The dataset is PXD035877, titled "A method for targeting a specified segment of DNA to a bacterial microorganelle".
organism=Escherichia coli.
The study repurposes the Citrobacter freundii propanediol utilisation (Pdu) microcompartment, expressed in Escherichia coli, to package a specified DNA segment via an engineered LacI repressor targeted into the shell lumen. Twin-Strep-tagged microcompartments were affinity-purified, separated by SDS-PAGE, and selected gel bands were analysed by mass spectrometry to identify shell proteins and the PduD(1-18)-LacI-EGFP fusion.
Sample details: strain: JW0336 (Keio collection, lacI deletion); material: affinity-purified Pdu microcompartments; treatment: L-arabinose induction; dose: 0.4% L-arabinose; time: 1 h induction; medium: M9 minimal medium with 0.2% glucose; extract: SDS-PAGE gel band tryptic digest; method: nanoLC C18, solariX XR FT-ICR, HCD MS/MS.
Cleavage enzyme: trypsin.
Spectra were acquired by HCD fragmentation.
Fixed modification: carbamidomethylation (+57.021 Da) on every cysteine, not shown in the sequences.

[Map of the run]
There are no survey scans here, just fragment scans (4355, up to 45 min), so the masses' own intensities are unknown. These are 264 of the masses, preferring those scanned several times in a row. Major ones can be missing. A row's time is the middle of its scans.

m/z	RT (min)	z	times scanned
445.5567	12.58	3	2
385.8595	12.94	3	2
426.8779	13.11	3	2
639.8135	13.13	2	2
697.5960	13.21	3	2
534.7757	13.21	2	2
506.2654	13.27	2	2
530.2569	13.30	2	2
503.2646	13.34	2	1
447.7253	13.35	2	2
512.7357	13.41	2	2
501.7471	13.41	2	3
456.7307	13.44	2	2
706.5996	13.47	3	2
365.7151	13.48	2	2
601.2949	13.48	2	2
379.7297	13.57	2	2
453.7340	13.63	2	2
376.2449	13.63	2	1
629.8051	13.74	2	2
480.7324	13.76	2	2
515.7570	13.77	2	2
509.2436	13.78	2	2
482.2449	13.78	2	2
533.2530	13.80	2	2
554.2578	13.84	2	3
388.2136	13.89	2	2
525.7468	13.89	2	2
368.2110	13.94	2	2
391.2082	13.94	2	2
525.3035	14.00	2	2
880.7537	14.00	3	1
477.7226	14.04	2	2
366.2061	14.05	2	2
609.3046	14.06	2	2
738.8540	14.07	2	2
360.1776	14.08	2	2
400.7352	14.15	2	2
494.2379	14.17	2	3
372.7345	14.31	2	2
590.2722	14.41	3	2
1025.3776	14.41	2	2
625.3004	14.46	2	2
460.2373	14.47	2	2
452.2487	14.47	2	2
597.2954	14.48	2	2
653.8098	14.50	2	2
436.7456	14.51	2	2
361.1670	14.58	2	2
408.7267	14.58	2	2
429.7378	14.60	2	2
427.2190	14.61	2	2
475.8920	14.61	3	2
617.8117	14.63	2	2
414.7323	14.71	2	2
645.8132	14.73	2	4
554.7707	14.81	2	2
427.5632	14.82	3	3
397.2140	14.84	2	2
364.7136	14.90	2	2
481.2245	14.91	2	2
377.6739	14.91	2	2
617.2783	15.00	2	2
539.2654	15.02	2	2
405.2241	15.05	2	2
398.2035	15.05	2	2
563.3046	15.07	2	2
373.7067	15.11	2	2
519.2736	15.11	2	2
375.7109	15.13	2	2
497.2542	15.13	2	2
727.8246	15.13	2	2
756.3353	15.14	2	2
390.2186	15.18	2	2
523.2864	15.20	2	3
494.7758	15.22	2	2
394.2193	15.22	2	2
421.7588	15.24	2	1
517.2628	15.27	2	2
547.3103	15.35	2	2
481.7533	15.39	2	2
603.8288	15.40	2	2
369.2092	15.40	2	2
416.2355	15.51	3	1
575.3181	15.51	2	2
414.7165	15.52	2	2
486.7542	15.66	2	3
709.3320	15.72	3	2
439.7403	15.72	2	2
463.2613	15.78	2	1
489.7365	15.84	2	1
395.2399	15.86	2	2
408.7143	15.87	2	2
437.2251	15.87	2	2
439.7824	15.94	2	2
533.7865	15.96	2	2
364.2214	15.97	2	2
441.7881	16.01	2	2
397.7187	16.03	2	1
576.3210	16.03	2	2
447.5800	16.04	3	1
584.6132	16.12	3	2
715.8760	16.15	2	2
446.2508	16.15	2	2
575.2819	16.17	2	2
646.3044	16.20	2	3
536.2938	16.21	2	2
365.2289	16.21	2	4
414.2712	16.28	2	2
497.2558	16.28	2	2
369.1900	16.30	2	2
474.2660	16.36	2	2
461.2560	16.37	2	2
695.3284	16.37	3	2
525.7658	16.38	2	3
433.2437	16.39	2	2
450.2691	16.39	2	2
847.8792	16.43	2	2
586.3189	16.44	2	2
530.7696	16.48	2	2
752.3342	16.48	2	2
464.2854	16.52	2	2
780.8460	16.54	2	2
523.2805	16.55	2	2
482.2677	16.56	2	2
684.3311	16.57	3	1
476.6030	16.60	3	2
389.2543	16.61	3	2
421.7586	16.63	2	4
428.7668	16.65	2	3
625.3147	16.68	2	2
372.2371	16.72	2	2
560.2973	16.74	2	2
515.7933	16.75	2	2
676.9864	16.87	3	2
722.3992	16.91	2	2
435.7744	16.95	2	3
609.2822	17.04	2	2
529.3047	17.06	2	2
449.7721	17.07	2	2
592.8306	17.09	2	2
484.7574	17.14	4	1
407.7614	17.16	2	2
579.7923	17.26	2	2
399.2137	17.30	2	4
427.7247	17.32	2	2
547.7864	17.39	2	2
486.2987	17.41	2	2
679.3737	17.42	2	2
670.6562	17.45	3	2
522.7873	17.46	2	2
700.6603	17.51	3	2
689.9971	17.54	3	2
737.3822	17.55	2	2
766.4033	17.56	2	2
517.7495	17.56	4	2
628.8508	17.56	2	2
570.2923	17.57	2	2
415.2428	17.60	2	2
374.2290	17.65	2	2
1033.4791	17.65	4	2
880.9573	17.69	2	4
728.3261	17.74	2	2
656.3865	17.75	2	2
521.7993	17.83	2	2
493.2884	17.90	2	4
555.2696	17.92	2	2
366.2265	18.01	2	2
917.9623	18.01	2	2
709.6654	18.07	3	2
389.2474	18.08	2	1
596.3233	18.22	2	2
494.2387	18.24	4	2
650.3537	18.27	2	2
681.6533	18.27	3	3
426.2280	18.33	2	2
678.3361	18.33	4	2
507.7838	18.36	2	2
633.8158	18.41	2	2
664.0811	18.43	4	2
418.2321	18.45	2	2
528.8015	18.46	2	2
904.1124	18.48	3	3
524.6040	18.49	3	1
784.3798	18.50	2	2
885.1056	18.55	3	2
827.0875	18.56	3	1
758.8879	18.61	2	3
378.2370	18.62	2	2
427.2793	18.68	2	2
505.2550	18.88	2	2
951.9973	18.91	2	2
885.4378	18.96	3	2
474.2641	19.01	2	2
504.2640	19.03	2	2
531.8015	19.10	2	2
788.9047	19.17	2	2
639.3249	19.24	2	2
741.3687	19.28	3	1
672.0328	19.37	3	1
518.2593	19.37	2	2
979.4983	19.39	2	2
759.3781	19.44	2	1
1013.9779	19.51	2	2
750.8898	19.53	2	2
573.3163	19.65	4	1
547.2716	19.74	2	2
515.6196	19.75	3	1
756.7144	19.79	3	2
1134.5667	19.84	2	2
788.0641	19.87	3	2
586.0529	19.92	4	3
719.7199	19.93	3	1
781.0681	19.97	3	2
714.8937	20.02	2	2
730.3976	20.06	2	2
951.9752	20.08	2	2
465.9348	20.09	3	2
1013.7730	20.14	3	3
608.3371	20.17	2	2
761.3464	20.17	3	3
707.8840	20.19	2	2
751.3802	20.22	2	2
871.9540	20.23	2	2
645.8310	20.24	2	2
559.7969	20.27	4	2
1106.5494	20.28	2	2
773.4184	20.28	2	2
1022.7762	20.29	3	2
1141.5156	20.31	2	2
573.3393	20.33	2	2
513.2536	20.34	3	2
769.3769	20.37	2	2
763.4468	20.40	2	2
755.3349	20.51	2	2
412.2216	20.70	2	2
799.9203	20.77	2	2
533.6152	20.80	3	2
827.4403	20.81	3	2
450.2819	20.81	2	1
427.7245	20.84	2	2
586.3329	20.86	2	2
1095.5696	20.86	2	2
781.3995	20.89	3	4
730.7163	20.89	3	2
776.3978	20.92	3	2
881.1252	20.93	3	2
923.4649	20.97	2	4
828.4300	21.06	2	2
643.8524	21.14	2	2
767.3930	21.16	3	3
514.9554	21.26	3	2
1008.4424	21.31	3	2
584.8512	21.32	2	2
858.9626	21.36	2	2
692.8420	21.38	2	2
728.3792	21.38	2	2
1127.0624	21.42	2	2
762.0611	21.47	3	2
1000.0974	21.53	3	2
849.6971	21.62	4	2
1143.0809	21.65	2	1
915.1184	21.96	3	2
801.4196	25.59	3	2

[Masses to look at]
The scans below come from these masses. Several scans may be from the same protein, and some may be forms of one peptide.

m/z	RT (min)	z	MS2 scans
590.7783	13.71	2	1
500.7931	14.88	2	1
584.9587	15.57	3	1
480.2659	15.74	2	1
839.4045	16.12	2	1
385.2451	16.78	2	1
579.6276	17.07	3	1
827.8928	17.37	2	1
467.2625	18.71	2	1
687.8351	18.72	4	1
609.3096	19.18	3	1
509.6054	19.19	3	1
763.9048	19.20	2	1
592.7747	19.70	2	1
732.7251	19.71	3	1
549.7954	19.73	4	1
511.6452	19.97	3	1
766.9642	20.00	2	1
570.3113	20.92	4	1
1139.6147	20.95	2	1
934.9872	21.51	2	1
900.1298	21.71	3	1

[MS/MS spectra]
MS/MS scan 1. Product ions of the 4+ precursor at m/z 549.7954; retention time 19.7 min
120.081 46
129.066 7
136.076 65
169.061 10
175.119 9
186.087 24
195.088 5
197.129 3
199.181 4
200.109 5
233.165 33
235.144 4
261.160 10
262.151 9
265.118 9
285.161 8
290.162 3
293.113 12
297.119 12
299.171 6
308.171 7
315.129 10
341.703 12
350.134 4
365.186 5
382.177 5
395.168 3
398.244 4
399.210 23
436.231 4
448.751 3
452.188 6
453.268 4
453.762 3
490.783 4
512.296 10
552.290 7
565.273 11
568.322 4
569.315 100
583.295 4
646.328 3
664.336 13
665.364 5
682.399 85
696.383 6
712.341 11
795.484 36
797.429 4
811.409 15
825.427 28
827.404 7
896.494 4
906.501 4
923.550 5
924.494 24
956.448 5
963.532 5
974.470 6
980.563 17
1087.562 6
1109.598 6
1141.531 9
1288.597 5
Matched peaks:
175.119,y1 +R
262.151,y2 +S
399.210,y3 +H
200.109,y3²⁺
512.296,y4 +I
569.315,y5 +G
285.161,y5²⁺
682.399,y6 +I
341.703,y6²⁺
795.484,y7 +I
398.244,y7²⁺
923.550,y8 +Q
980.563,y9 +G
490.783,y9²⁺
1109.598,y10 +E
261.160,b2 +LF
568.322,b5 +LGH
696.383,b7 +GA
825.427,b8 +E
924.494,b9 +V
1087.562,b10 +Y
552.290,y5-NH3
453.268,y8-H2O²⁺
453.762,y8-NH3²⁺
963.532,y9-NH3
233.165,a2
797.429,a8
896.494,a9
129.066,GA internal
186.087,GQ internal
195.088,GH internal
265.118,YE-CO internal
293.113,YE internal
297.119,EGQ-H2O internal
299.171,GQI internal
308.171,LGH internal
315.129,EGQ internal
350.134,YEG internal
395.168,HGAE internal
120.081,imm F
136.076,imm Y
Peptide: LFLGHGAEVYEGQIIGIHSR
Estimated probability: 99%
Not ruled out: none
Protein: Large ribosomal subunit assembly factor BipA (bipA, P0A3B3)

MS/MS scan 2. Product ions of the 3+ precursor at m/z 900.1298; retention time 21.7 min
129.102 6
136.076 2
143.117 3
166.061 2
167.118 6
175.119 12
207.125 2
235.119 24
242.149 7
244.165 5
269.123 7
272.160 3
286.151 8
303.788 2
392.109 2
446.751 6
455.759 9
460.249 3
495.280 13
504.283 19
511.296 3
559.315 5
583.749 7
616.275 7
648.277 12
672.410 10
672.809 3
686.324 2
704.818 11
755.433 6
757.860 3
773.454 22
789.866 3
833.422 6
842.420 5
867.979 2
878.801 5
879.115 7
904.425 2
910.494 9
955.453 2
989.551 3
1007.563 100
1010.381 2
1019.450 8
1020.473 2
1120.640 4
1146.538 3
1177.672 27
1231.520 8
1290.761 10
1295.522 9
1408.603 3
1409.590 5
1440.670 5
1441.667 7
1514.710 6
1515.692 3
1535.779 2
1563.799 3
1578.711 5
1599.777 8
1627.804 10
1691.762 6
Matched peaks:
175.119,y1 +R
460.249,y4 +LGD
559.315,y5 +V
672.410,y6 +I
773.454,y7 +T
910.494,y8 +H
455.759,y8²⁺
1007.563,y9 +P
504.283,y9²⁺
1120.640,y10 +I
1177.672,y11 +G
1290.761,y12 +I
286.151,b2 +ER
686.324,b6
904.425,b8 +FA
1019.450,b9 +D
583.749,b10²⁺ +M[Oxidation]
1295.522,b11 +E
648.277,b11²⁺
1408.603,b12 +L
704.818,b12²⁺
1578.711,b14 +IG
789.866,b14²⁺
755.433,y7-H2O
446.751,y8-H2O²⁺
989.551,y9-H2O
495.280,y9-H2O²⁺
269.123,b2-NH3
955.453,b9-CH4SO
1627.804,b15-CH4SO
207.125,PH-CO internal
235.119,PH internal
392.109,DM[Oxidation]E internal
Peptide: ERPGVM[Oxidation]FADM[Oxidation]ELIGIPHTIVLGDR
Estimated probability: 98%
Not ruled out: none
Protein: Proline--tRNA ligase (proS, P16659)

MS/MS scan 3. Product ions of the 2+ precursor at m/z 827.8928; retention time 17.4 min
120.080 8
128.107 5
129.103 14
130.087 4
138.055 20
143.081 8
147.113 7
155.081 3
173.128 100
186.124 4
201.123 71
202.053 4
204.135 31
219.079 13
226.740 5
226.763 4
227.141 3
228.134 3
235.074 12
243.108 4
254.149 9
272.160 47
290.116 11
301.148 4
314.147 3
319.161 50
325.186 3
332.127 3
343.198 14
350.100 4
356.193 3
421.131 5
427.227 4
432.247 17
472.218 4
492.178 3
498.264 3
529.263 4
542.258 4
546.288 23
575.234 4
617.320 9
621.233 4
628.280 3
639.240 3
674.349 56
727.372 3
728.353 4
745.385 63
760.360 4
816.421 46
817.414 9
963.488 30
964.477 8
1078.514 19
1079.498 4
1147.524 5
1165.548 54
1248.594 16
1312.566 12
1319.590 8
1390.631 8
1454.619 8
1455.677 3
Matched peaks:
147.113,y1 +K
204.135,y2 +G
319.161,y3 +D
432.247,y4 +I
546.288,y5 +N
617.320,y6 +A
674.349,y7 +G
745.385,y8 +A
816.421,y9 +A
963.488,y10 +F
1078.514,y11 +D
1165.548,y12 +S
201.123,b2 +TV
272.160,b3 +A
343.198,b4 +A
129.103,y1-H2O
130.087,y1-NH3
186.124,y2-H2O
301.148,y3-H2O
529.263,y5-NH3
727.372,y8-H2O
728.353,y8-NH3
254.149,b3-H2O
325.186,b4-H2O
472.218,b5-H2O
1319.590,b14-NH3
173.128,a2
143.081,AA internal
219.079,AM[Oxidation] internal
228.134,NI internal
235.074,M[Oxidation]S internal
243.108,GAN internal
290.116,AAM[Oxidation] internal
314.147,AGAN internal
350.100,M[Oxidation]SD internal
356.193,GANI internal
120.080,imm F
Peptide: TVAAM[Oxidation]SDFAAGANIDGK
Estimated probability: 99%
Not ruled out: none
Protein: Proline--tRNA ligase (proS, P16659)

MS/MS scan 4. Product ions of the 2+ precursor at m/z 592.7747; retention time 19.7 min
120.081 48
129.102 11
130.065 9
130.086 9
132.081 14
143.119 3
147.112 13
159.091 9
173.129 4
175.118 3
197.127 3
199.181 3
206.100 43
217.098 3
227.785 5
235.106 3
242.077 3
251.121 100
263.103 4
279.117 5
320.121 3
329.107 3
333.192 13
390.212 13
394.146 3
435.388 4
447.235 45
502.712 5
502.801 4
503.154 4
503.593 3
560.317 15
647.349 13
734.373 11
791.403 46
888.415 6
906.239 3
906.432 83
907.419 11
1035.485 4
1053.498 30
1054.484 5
Matched peaks:
147.112,y1 +K
333.192,y2 +W
390.212,y3 +G
447.235,y4 +G
560.317,y5 +I
647.349,y6 +S
734.373,y7 +S
791.403,y8 +G
906.432,y9 +D
1053.498,y10 +F
279.117,b2 +MF
394.146,b3 +D
129.102,y1-H2O
130.086,y1-NH3
888.415,y9-H2O
1035.485,y10-H2O
251.121,a2
235.106,FD-CO internal
263.103,FD internal
320.121,FDG internal
120.081,imm F
159.091,imm W
Peptide: MFDGSSIGGWK
Estimated probability: 99%
Not ruled out: none
Protein: Glutamine synthetase (glnA, P0A9C7)

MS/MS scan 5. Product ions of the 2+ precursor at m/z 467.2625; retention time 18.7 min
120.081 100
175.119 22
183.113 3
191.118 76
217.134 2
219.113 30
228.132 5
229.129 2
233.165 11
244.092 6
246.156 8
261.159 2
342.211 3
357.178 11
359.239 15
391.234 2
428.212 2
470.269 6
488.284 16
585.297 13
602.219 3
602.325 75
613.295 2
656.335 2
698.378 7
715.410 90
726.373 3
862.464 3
Matched peaks:
175.119,y1 +R
246.156,y2 +A
359.239,y3 +L
488.284,y4 +E
602.325,y5 +N
715.410,y6 +L
219.113,b2 +AF
229.129,y2-NH3
342.211,y3-NH3
470.269,y4-H2O
585.297,y5-NH3
698.378,y6-NH3
191.118,a2
228.132,LN internal
233.165,FL-CO internal
244.092,NE internal
261.159,FL internal
357.178,LNE internal
428.212,NELA internal
120.081,imm F
Peptide: AFLNELAR
Estimated probability: 99%
Not ruled out: none
Protein: Quinone-dependent D-lactate dehydrogenase (dld, P06149)

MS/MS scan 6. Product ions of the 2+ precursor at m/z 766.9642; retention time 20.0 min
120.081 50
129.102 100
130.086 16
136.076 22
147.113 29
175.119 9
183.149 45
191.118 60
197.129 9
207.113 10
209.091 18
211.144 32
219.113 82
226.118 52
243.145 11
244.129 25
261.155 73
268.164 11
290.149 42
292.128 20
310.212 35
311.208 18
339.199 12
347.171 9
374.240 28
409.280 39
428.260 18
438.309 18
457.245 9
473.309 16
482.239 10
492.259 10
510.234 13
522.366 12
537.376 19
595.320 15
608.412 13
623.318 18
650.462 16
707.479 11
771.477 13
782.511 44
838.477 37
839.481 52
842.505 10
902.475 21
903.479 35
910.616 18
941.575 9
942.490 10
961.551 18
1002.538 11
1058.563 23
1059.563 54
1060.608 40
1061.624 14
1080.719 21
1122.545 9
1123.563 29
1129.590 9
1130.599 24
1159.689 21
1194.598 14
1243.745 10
Matched peaks:
147.113,y1 +K
261.155,y2 +N
374.240,y3 +I
473.309,y4 +V
782.511,y7 +PIV
910.616,y8 +K
1080.719,y10 +GL
219.113,b2 +AF
290.149,b3 +A
510.234,b5 +YG
623.318,b6 +L
961.551,b9 +KPI
1060.608,b10 +V
1159.689,b11 +V
129.102,y1-H2O
130.086,y1-NH3
243.145,y2-H2O
244.129,y2-NH3
191.118,a2
482.239,a5
595.320,a6
292.128,AYG internal
310.212,PIV internal
409.280,PIVV internal
438.309,KPIV internal
522.366,PIVVI internal
120.081,imm F
136.076,imm Y
Peptide: AFAYGLKPIVVINK
Estimated probability: 99%
Not ruled out: none
Protein: Large ribosomal subunit assembly factor BipA (bipA, P0A3B3)

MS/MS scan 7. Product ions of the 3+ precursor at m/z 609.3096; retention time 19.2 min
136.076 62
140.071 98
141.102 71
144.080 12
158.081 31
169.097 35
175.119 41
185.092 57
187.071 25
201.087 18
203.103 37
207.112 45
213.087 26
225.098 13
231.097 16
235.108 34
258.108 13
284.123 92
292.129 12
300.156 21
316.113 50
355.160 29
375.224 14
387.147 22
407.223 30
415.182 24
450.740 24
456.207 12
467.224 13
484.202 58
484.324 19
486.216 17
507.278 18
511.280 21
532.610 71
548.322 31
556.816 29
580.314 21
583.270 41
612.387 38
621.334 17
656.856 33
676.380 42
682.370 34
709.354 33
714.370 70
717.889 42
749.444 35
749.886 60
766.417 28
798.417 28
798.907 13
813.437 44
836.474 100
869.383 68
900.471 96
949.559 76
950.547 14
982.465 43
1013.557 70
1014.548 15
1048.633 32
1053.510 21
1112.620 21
Matched peaks:
175.119,y1 +R
548.322,y4 +LM[Oxidation]L
676.380,y5 +Q
813.437,y6 +H
407.223,y6²⁺
900.471,y7 +S
450.740,y7²⁺
1013.557,y8 +I
507.278,y8²⁺
1112.620,y9 +V
556.816,y9²⁺
621.334,y10²⁺ +E
656.856,y11²⁺ +A
714.370,y12²⁺ +D
749.886,y13²⁺ +A
798.417,y14²⁺ +P
532.610,y14³⁺
231.097,b2 +ET
484.324,y4-CH4SO
749.444,y6-CH4SO
375.224,y6-CH4SO²⁺
836.474,y7-CH4SO
949.559,y8-CH4SO
682.370,y12-CH4SO²⁺
717.889,y13-CH4SO²⁺
766.417,y14-CH4SO²⁺
213.087,b2-H2O
203.103,a2
300.156,a3
258.108,ADA internal
284.123,PAD internal
316.113,DAE internal
355.160,PADA internal
415.182,DAEV internal
484.202,PADAE internal
583.270,PADAEV internal
Peptide: ETPADAEVISHQLM[Oxidation]LR
Estimated probability: 99%
Not ruled out: none
Protein: Proline--tRNA ligase (proS, P16659)

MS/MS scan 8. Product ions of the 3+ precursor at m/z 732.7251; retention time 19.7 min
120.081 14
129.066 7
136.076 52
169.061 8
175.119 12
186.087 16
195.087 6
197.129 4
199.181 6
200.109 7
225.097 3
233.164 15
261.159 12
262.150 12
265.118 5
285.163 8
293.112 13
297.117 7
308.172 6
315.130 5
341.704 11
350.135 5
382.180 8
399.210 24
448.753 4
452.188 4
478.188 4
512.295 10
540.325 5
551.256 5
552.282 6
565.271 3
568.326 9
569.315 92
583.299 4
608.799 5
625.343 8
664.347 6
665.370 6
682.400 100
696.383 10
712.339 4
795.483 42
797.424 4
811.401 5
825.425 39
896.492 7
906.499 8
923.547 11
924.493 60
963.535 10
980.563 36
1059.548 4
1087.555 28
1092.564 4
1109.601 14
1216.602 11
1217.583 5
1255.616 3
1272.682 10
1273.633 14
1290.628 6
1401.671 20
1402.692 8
The same neutral mass as scan 1, at another charge and at about the same time. The peaks in common include scan 1's y5, y5²⁺, y6, y6²⁺, y7, y8, y9 and y10.
Matched peaks:
175.119,y1 +R
262.150,y2 +S
399.210,y3 +H
200.109,y3²⁺
512.295,y4 +I
569.315,y5 +G
285.163,y5²⁺
682.400,y6 +I
341.704,y6²⁺
795.483,y7 +I
923.547,y8 +Q
980.563,y9 +G
1109.601,y10 +E
1272.682,y11 +Y
261.159,b2 +LF
568.326,b5 +LGH
625.343,b6 +G
696.383,b7 +A
825.425,b8 +E
924.493,b9 +V
1087.555,b10 +Y
1216.602,b11 +E
608.799,b11²⁺
1273.633,b12 +G
1401.671,b13 +Q
382.180,y3-NH3
552.282,y5-NH3
665.370,y6-NH3
963.535,y9-NH3
1255.616,b12-H2O
233.164,a2
540.325,a5
129.066,GA internal
186.087,GQ internal
195.087,GH internal
225.097,HS internal
265.118,YE-CO internal
293.112,YE internal
297.117,EGQ-H2O internal
308.172,LGH internal
315.130,EGQ internal
350.135,YEG internal
120.081,imm F
136.076,imm Y
Peptide: LFLGHGAEVYEGQIIGIHSR
Estimated probability: 99%
Not ruled out: none
Protein: Large ribosomal subunit assembly factor BipA (bipA, P0A3B3)

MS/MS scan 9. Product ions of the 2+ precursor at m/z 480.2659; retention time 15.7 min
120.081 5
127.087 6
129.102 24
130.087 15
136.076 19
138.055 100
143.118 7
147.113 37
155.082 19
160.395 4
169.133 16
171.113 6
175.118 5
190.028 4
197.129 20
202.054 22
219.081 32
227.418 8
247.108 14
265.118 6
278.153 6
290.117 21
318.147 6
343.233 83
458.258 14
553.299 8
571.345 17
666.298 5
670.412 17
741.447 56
Matched peaks:
147.113,y1 +K
343.233,y3 +PV
458.258,y4 +D
571.345,y5 +I
670.412,y6 +V
741.447,y7 +A
219.081,b2 +AM[Oxidation]
290.117,b3 +A
129.102,y1-H2O
130.087,y1-NH3
155.082,b2-CH4SO
553.299,b6-CH4SO
143.118,AV-CO internal
169.133,PV-CO internal
171.113,AV internal
197.129,PV internal
318.147,M[Oxidation]AV internal
Peptide: AM[Oxidation]AVIDPVK
Estimated probability: 99%
Not ruled out: none
Protein: Glutamine--tRNA ligase (glnS, Q8X9H8)

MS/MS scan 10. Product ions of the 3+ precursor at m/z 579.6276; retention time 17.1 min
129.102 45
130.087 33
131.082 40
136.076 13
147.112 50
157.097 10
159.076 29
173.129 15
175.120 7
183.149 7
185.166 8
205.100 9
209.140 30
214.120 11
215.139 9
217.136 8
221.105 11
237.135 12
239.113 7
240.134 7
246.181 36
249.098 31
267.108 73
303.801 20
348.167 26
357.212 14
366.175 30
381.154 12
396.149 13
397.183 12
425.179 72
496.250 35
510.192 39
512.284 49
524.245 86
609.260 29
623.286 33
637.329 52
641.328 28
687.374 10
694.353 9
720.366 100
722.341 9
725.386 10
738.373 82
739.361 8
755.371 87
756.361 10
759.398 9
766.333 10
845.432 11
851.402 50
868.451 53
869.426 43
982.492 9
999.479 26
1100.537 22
Matched peaks:
147.112,y1 +K
246.181,y2 +V
512.284,y4 +HE
641.328,y5 +E
755.371,y6 +N
868.451,y7 +L
999.479,y8 +M
1100.537,y9 +T
725.386,y12²⁺ +HVL
159.076,b2 +SA
425.179,b4 +EH
524.245,b5 +V
637.329,b6 +L
738.373,b7 +T
869.426,b8 +M
982.492,b9 +L
129.102,y1-H2O
130.087,y1-NH3
357.212,y3-H2O
720.366,b7-H2O
851.402,b8-H2O
131.082,a2
397.183,a4
496.250,a5
209.140,HV-CO internal
215.139,LT internal
237.135,HV internal
239.113,EH-CO internal
249.098,EH-H2O internal
267.108,EH internal
348.167,EHV-H2O internal
366.175,EHV internal
381.154,NEH internal
396.149,EHE internal
510.192,NEHE internal
Peptide: SAEHVLTMLNEHEVK
Estimated probability: 99%
Not ruled out: none
Protein: Glutamine synthetase (glnA, P0A9C7)

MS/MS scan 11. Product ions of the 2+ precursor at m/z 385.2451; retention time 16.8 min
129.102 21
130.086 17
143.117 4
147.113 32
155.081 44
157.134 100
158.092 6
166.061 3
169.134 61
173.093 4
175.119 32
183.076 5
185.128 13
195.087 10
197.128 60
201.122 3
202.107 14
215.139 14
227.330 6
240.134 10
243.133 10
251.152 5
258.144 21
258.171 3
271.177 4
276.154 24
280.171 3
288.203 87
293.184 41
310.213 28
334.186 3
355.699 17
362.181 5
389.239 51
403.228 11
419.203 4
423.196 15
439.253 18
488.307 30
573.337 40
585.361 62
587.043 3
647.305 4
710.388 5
Matched peaks:
147.113,y1 +K
276.154,y2 +E
389.239,y3 +L
488.307,y4 +V
585.361,y5 +P
293.184,y5²⁺
185.128,b2 +AL
129.102,y1-H2O
130.086,y1-NH3
258.144,y2-H2O
157.134,a2
169.134,PV-CO internal
197.128,PV internal
215.139,LE-CO internal
243.133,LE internal
310.213,LPV internal
439.253,PVLE internal
Peptide: ALPVLEK
Estimated probability: 99%
Not ruled out: none
Protein: Catalase-peroxidase 1 (katG1, Q7A978) (or a close relative)

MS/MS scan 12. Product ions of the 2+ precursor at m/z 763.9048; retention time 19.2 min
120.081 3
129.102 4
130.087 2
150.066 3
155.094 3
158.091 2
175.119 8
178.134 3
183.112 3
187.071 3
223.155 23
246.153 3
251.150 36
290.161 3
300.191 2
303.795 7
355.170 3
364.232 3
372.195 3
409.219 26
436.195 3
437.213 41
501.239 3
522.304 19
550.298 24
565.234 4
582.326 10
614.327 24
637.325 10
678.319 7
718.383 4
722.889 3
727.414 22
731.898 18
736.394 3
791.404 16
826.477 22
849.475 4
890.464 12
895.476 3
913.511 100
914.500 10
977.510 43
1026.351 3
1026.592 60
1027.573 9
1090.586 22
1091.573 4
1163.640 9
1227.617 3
Matched peaks:
175.119,y1 +R
436.195,y3 +NM[Oxidation]
565.234,y4 +E
678.319,y5 +I
791.404,y6 +L
890.464,y7 +V
977.510,y8 +S
1090.586,y9 +L
614.327,y10²⁺ +H
187.071,b2 +GE
437.213,b4 +LH
550.298,b5 +L
637.325,b6 +S
736.394,b7 +V
849.475,b8 +L
158.091,y1-NH3
372.195,y3-CH4SO
501.239,y4-CH4SO
826.477,y7-CH4SO
913.511,y8-CH4SO
1026.592,y9-CH4SO
1163.640,y10-CH4SO
582.326,y10-CH4SO²⁺
718.383,b7-H2O
409.219,a4
522.304,a5
731.898,precursor-CH4SO²⁺
300.191,LSV internal
364.232,LHL internal
Peptide: GELHLSVLIENM[Oxidation]R
Estimated probability: 99%
Not ruled out: none
Protein: Large ribosomal subunit assembly factor BipA (bipA, P0A3B3)

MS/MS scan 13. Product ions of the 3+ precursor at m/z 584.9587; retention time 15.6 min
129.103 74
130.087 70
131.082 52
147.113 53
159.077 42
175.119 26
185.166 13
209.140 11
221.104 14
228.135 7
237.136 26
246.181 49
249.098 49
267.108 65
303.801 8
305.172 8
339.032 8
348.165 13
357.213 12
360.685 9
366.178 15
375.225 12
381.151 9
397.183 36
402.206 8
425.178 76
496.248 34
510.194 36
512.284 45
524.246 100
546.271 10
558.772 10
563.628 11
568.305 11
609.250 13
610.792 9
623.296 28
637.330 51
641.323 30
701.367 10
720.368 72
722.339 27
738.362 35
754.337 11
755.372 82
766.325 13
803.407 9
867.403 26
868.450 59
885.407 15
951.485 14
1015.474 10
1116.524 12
Relative to scan 10, the neutral mass is about 15.99 Da heavier. Recurring here: that scan's b5, b6, y1, y2, y4, y5, y6 and y7. Moved by the same mass: that scan's b8 to 885.407, y8 to 1015.474, y9 to 1116.524.
Matched peaks:
147.113,y1 +K
246.181,y2 +V
375.225,y3 +E
512.284,y4 +H
641.323,y5 +E
755.372,y6 +N
868.450,y7 +L
1015.474,y8 +M[Oxidation]
1116.524,y9 +T
558.772,y9²⁺
159.077,b2 +SA
425.178,b4 +EH
524.246,b5 +V
637.330,b6 +L
885.407,b8 +TM[Oxidation]
754.337,b13²⁺
129.103,y1-H2O
130.087,y1-NH3
357.213,y3-H2O
951.485,y8-CH4SO
720.368,b7-H2O
360.685,b7-H2O²⁺
867.403,b8-H2O
131.082,a2
397.183,a4
496.248,a5
563.628,precursor-CH4SO³⁺
209.140,HV-CO internal
228.135,LN internal
237.136,HV internal
249.098,EH-H2O internal
267.108,EH internal
348.165,EHV-H2O internal
366.178,EHV internal
381.151,NEH internal
510.194,NEHE internal
Peptide: SAEHVLTM[Oxidation]LNEHEVK
Estimated probability: 99%
Not ruled out: none
Protein: Glutamine synthetase (glnA, P0A9C7)

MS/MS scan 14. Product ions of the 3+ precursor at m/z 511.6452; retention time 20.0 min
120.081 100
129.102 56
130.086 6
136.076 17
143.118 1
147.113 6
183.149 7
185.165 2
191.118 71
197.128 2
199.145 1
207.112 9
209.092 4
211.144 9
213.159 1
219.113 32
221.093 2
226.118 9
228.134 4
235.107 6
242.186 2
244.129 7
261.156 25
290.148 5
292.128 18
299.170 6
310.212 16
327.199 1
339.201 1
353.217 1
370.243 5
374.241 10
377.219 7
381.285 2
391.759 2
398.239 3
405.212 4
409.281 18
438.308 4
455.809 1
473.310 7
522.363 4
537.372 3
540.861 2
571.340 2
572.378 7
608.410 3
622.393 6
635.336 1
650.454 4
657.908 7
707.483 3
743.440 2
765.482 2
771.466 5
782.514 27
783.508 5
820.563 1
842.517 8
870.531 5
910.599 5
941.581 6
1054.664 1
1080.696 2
Same neutral mass as scan 6, at another charge and at about the same time. The peaks in common include scan 6's b2, b3, y1, y2, y3, y4, y7 and y8.
Matched peaks:
147.113,y1 +K
261.156,y2 +N
374.241,y3 +I
473.310,y4 +V
572.378,y5 +V
782.514,y7 +PI
391.759,y7²⁺
910.599,y8 +K
455.809,y8²⁺
540.861,y10²⁺ +GL
622.393,y11²⁺ +Y
657.908,y12²⁺ +A
219.113,b2 +AF
290.148,b3 +A
129.102,y1-H2O
130.086,y1-NH3
244.129,y2-NH3
765.482,y7-NH3
571.340,b11-H2O²⁺
191.118,a2
183.149,PI-CO internal
185.165,IV-CO internal
199.145,VV internal
207.112,AY-CO internal
211.144,PI internal
213.159,IV internal
221.093,YG internal
228.134,IN internal
235.107,AY internal
242.186,LK internal
292.128,AYG internal
310.212,PIV internal
405.212,AYGL internal
409.281,PIVV internal
438.308,KPIV internal
522.363,PIVVI internal
120.081,imm F
136.076,imm Y
Peptide: AFAYGLKPIVVINK
Estimated probability: 99%
Not ruled out: none
Protein: Large ribosomal subunit assembly factor BipA (bipA, P0A3B3)

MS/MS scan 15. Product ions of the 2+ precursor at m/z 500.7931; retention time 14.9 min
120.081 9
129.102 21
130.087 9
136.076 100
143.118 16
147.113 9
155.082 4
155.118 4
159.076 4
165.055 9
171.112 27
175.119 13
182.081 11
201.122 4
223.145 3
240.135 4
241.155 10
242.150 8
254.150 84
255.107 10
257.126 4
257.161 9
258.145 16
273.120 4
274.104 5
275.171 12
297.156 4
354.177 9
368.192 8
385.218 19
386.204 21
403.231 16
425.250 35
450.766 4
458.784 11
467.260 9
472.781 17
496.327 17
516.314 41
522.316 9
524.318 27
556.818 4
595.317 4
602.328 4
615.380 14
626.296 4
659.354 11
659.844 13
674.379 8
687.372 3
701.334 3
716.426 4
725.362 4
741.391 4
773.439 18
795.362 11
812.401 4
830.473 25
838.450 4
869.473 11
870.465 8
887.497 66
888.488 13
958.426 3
Matched peaks:
147.113,y1 +K
275.171,y2 +Q
403.231,y3 +Q
516.314,y4 +L
615.380,y5 +V
716.426,y6 +T
773.439,y7 +G
830.473,y8 +G
887.497,y9 +G
171.112,b2 +LG
386.204,b5 +GGT
129.102,y1-H2O
130.087,y1-NH3
257.161,y2-H2O
258.145,y2-NH3
385.218,y3-H2O
869.473,y9-H2O
870.465,y9-NH3
368.192,b5-H2O
467.260,b6-H2O
143.118,a2
273.120,GGGT internal
Peptide: LGGGTVLQQK
Estimated probability: 99%
Not ruled out: none
Protein: Penicillin-binding protein activator LpoA (lpoA, P45464)

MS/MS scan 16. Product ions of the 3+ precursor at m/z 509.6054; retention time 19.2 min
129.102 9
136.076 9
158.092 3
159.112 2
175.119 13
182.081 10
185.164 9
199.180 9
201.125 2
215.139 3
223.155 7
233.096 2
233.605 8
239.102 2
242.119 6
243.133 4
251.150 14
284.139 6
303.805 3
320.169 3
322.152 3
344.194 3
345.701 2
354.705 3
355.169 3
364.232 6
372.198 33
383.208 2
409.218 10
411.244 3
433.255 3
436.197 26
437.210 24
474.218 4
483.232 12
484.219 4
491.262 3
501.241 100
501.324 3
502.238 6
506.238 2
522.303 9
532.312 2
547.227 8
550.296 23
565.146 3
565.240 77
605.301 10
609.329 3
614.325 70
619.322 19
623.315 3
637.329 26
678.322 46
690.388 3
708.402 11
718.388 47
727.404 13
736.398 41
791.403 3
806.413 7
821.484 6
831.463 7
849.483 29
The same neutral mass as scan 12, at another charge and at about the same time. The peaks in common include scan 12's b7, b8, y1, y3, y4, y5, y6 and y10²⁺.
Matched peaks:
175.119,y1 +R
322.152,y2 +M[Oxidation]
436.197,y3 +N
565.240,y4 +E
678.322,y5 +I
791.403,y6 +L
614.325,y10²⁺
437.210,b4
550.296,b5 +L
637.329,b6 +S
736.398,b7 +V
849.483,b8 +L
158.092,y1-NH3
372.198,y3-CH4SO
501.241,y4-CH4SO
547.227,y4-H2O
727.404,y6-CH4SO
619.322,b6-H2O
718.388,b7-H2O
831.463,b8-H2O
409.218,a4
522.303,a5
708.402,a7
821.484,a8
201.125,LS internal
215.139,EL-CO internal
223.155,LH-CO internal
243.133,EL internal
251.150,LH internal
364.232,LHL internal
Peptide: GELHLSVLIENM[Oxidation]R
Estimated probability: 99%
Not ruled out: none
Protein: Large ribosomal subunit assembly factor BipA (bipA, P0A3B3)

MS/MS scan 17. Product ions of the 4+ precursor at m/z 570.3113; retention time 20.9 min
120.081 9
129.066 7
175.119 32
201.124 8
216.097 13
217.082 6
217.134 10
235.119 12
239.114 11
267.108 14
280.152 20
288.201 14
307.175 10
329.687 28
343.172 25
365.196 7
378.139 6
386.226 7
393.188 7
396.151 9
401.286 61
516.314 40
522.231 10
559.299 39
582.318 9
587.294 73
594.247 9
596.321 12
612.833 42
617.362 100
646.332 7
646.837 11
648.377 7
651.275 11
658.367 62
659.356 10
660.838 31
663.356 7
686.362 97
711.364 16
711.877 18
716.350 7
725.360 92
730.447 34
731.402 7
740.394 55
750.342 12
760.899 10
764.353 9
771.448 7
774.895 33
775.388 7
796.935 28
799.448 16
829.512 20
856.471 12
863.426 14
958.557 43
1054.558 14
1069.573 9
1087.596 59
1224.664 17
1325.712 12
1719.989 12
Matched peaks:
175.119,y1 +R
288.201,y2 +I
401.286,y3 +L
516.314,y4 +D
617.362,y5 +T
730.447,y6 +I
829.512,y7 +V
958.557,y8 +E
1087.596,y9 +E
1224.664,y10 +H
612.833,y10²⁺
1325.712,y11 +T
663.356,y11²⁺
711.877,y12²⁺ +P
740.394,y13²⁺ +G
796.935,y14²⁺ +L
343.172,b3 +GER
587.294,b5 +PF
686.362,b6 +V
799.448,b7 +L
856.471,b8 +G
1054.558,b10 +PT
596.321,b11²⁺ +H
660.838,b12²⁺ +E
725.360,b13²⁺ +E
774.895,b14²⁺ +V
716.350,b13-H2O²⁺
559.299,a5
658.367,a6
771.448,a7
217.082,TD internal
239.114,TH internal
267.108,HE internal
378.139,HEE-H2O internal
393.188,GPTH internal
396.151,HEE internal
120.081,imm F
Peptide: GERPFVLGPTHEEVITDLIR
Estimated probability: 99%
Not ruled out: none
Protein: Proline--tRNA ligase (proS, P16659)

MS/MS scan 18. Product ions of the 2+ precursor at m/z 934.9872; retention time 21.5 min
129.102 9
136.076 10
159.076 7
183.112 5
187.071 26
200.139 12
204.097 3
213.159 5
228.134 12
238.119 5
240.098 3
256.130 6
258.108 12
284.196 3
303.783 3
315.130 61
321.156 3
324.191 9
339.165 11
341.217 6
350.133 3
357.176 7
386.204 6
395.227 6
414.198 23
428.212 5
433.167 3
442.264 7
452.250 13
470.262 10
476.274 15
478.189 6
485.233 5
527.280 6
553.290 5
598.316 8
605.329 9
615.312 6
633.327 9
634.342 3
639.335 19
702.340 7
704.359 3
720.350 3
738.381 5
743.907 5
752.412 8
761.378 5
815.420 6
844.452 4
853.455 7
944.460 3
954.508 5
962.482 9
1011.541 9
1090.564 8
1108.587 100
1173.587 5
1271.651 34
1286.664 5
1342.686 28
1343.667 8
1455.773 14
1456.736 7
Matched peaks:
476.274,y4
639.335,y5 +Y
752.412,y6 +L
853.455,y7 +T
954.508,y8 +T
1011.541,y9 +G
1108.587,y10 +P
1271.651,y11 +Y
1342.686,y12 +A
1455.773,y13 +L
187.071,b2 +GE
315.130,b3 +Q
414.198,b4 +V
527.280,b5 +L
598.316,b6 +A
761.378,b7 +Y
129.102,y1-H2O
1090.564,y10-H2O
159.076,a2
386.204,a4
200.139,QV-CO internal
213.159,VL internal
228.134,QV internal
238.119,PGT-H2O internal
240.098,EQ-H2O internal
256.130,PGT internal
258.108,EQ internal
284.196,VLA internal
339.165,EQV-H2O internal
341.217,QVL internal
357.176,EQV internal
470.262,EQVL internal
633.327,PGTTLY internal
136.076,imm Y
Peptide: GEQVLAYPGTTLYSLEK
Estimated probability: 99%
Not ruled out: none
Protein: Quinone-dependent D-lactate dehydrogenase (dld, P06149)

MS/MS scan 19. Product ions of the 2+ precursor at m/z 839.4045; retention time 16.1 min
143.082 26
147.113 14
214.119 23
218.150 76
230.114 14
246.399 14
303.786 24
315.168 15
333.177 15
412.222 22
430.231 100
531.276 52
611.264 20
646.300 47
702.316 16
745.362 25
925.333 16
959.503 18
Matched peaks:
147.113,y1 +K
218.150,y2 +A
333.177,y3 +N[Deamidated]
430.231,y4 +P
531.276,y5 +T
646.300,y6 +D
959.503,y9 +TLV
143.082,b2 +AA
214.119,b3 +A
315.168,b4 +T
412.222,y4-H2O
230.114,TQ internal
Peptide: AAATQEM[Oxidation]TLVDTPN[Deamidated]AK
Estimated probability: 99%
Not ruled out: none
Protein: Proline--tRNA ligase (proS, P16659)

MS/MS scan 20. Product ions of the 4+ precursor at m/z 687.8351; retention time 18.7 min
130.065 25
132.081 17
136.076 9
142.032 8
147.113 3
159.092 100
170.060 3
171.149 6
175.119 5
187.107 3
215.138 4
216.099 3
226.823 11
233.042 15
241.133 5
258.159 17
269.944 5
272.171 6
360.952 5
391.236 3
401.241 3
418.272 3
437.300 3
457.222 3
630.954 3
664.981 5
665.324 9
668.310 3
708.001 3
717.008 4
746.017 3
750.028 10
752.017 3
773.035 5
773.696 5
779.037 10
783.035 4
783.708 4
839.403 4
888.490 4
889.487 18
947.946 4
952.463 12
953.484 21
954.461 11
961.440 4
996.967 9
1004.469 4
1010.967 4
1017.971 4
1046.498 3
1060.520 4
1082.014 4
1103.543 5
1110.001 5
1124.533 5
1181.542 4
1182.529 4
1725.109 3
Matched peaks: no assignments
Peptide: unidentified

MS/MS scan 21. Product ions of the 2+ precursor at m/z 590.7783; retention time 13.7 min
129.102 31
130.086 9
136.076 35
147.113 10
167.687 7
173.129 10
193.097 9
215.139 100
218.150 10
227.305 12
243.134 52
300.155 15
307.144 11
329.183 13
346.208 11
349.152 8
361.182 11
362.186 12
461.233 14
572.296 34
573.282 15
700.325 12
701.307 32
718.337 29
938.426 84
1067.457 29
Matched peaks:
147.113,y1 +K
218.150,y2 +A
346.208,y3 +Q
461.233,y4 +D
718.337,y6 +QE
938.426,y8 +GY
1067.457,y9 +E
243.134,b2 +LE
300.155,b3 +G
129.102,y1-H2O
130.086,y1-NH3
329.183,y3-NH3
700.325,y6-H2O
701.307,y6-NH3
215.139,a2
349.152,GYQ internal
136.076,imm Y
Peptide: LEGYQEDQAK
Estimated probability: 99%
Not ruled out: none
Protein: Protein YdgA (ydgA, P77804)

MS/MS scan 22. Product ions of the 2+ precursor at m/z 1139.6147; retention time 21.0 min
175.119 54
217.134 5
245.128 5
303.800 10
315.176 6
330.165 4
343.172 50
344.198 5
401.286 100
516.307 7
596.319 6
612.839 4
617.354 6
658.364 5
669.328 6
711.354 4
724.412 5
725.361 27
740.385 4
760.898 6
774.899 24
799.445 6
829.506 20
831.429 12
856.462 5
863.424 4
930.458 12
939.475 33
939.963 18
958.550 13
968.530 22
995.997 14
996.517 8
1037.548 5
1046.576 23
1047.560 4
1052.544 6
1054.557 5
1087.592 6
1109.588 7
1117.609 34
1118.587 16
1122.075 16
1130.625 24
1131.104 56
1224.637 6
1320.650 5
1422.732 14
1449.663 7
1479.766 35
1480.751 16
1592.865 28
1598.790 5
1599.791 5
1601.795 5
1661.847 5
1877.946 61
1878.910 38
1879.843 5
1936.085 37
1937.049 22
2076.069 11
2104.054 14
The same neutral mass as scan 17, at another charge and at about the same time. Recurring here: scan 17's y4, y5, y7, y8, y9, y10, y10²⁺ and y13²⁺.
Matched peaks:
175.119,y1 +R
401.286,y3 +LI
516.307,y4 +D
617.354,y5 +T
829.506,y7 +VI
958.550,y8 +E
1087.592,y9 +E
1224.637,y10 +H
612.839,y10²⁺
1422.732,y12 +PT
1479.766,y13 +G
740.385,y13²⁺
1592.865,y14 +L
1936.085,y17 +PFV
968.530,y17²⁺
1046.576,y18²⁺ +R
343.172,b3 +GER
799.445,b7
856.462,b8 +G
1054.557,b10 +PT
596.319,b11²⁺ +H
1320.650,b12 +E
725.361,b13²⁺ +E
774.899,b14²⁺ +V
1661.847,b15 +I
831.429,b15²⁺
1877.946,b17 +TD
939.475,b17²⁺
995.997,b18²⁺ +L
2104.054,b19 +I
1052.544,b19²⁺
669.328,b6-NH3
1037.548,b10-NH3
930.458,b17-H2O²⁺
315.176,a3
1130.625,precursor-H2O²⁺
1131.104,precursor-NH3²⁺
217.134,PF-CO internal
245.128,PF internal
330.165,ITD internal
Peptide: GERPFVLGPTHEEVITDLIR
Estimated probability: 99%
Not ruled out: none
Protein: Proline--tRNA ligase (proS, P16659)

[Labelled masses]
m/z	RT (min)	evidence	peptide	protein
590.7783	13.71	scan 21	LEGYQEDQAK	ydgA
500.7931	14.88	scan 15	LGGGTVLQQK	lpoA
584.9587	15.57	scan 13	SAEHVLTM[Oxidation]LNEHEVK	glnA
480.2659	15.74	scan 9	AM[Oxidation]AVIDPVK	glnS
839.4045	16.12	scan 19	AAATQEM[Oxidation]TLVDTPN[Deamidated]AK	proS
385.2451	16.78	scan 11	ALPVLEK	katG1 (or a close relative)
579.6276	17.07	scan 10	SAEHVLTMLNEHEVK	glnA
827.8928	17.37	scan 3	TVAAM[Oxidation]SDFAAGANIDGK	proS
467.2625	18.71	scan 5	AFLNELAR	dld
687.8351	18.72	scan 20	unlabelled	-
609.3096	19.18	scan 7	ETPADAEVISHQLM[Oxidation]LR	proS
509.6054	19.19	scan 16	GELHLSVLIENM[Oxidation]R	bipA
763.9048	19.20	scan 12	GELHLSVLIENM[Oxidation]R	bipA
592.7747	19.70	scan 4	MFDGSSIGGWK	glnA
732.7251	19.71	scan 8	LFLGHGAEVYEGQIIGIHSR	bipA
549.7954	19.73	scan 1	LFLGHGAEVYEGQIIGIHSR	bipA
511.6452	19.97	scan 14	AFAYGLKPIVVINK	bipA
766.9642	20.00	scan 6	AFAYGLKPIVVINK	bipA
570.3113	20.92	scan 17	GERPFVLGPTHEEVITDLIR	proS
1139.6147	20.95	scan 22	GERPFVLGPTHEEVITDLIR	proS
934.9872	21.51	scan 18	GEQVLAYPGTTLYSLEK	dld
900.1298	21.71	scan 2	ERPGVM[Oxidation]FADM[Oxidation]ELIGIPHTIVLGDR	proS

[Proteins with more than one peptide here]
- Scans 1, 6, 8, 12, 14 and 16: 3 peptides of Large ribosomal subunit assembly factor BipA (bipA, P0A3B3). These scans cover residues 116-129, 362-374 and 510-529 of its 607 residues.
- Scans 2, 3, 7, 17, 19 and 22: 5 peptides of Proline--tRNA ligase (proS, P16659). These scans cover residues 13-28, 100-119, 246-261, 352-368 and 514-537 of its 572 residues.
- Scans 4, 10 and 13: 2 peptides of Glutamine synthetase (glnA, P0A9C7). These scans cover residues 2-16 and 49-59 of its 469 residues.
- Scans 5 and 18: 2 peptides of Quinone-dependent D-lactate dehydrogenase (dld, P06149). These scans cover residues 11-18 and 113-129 of its 571 residues.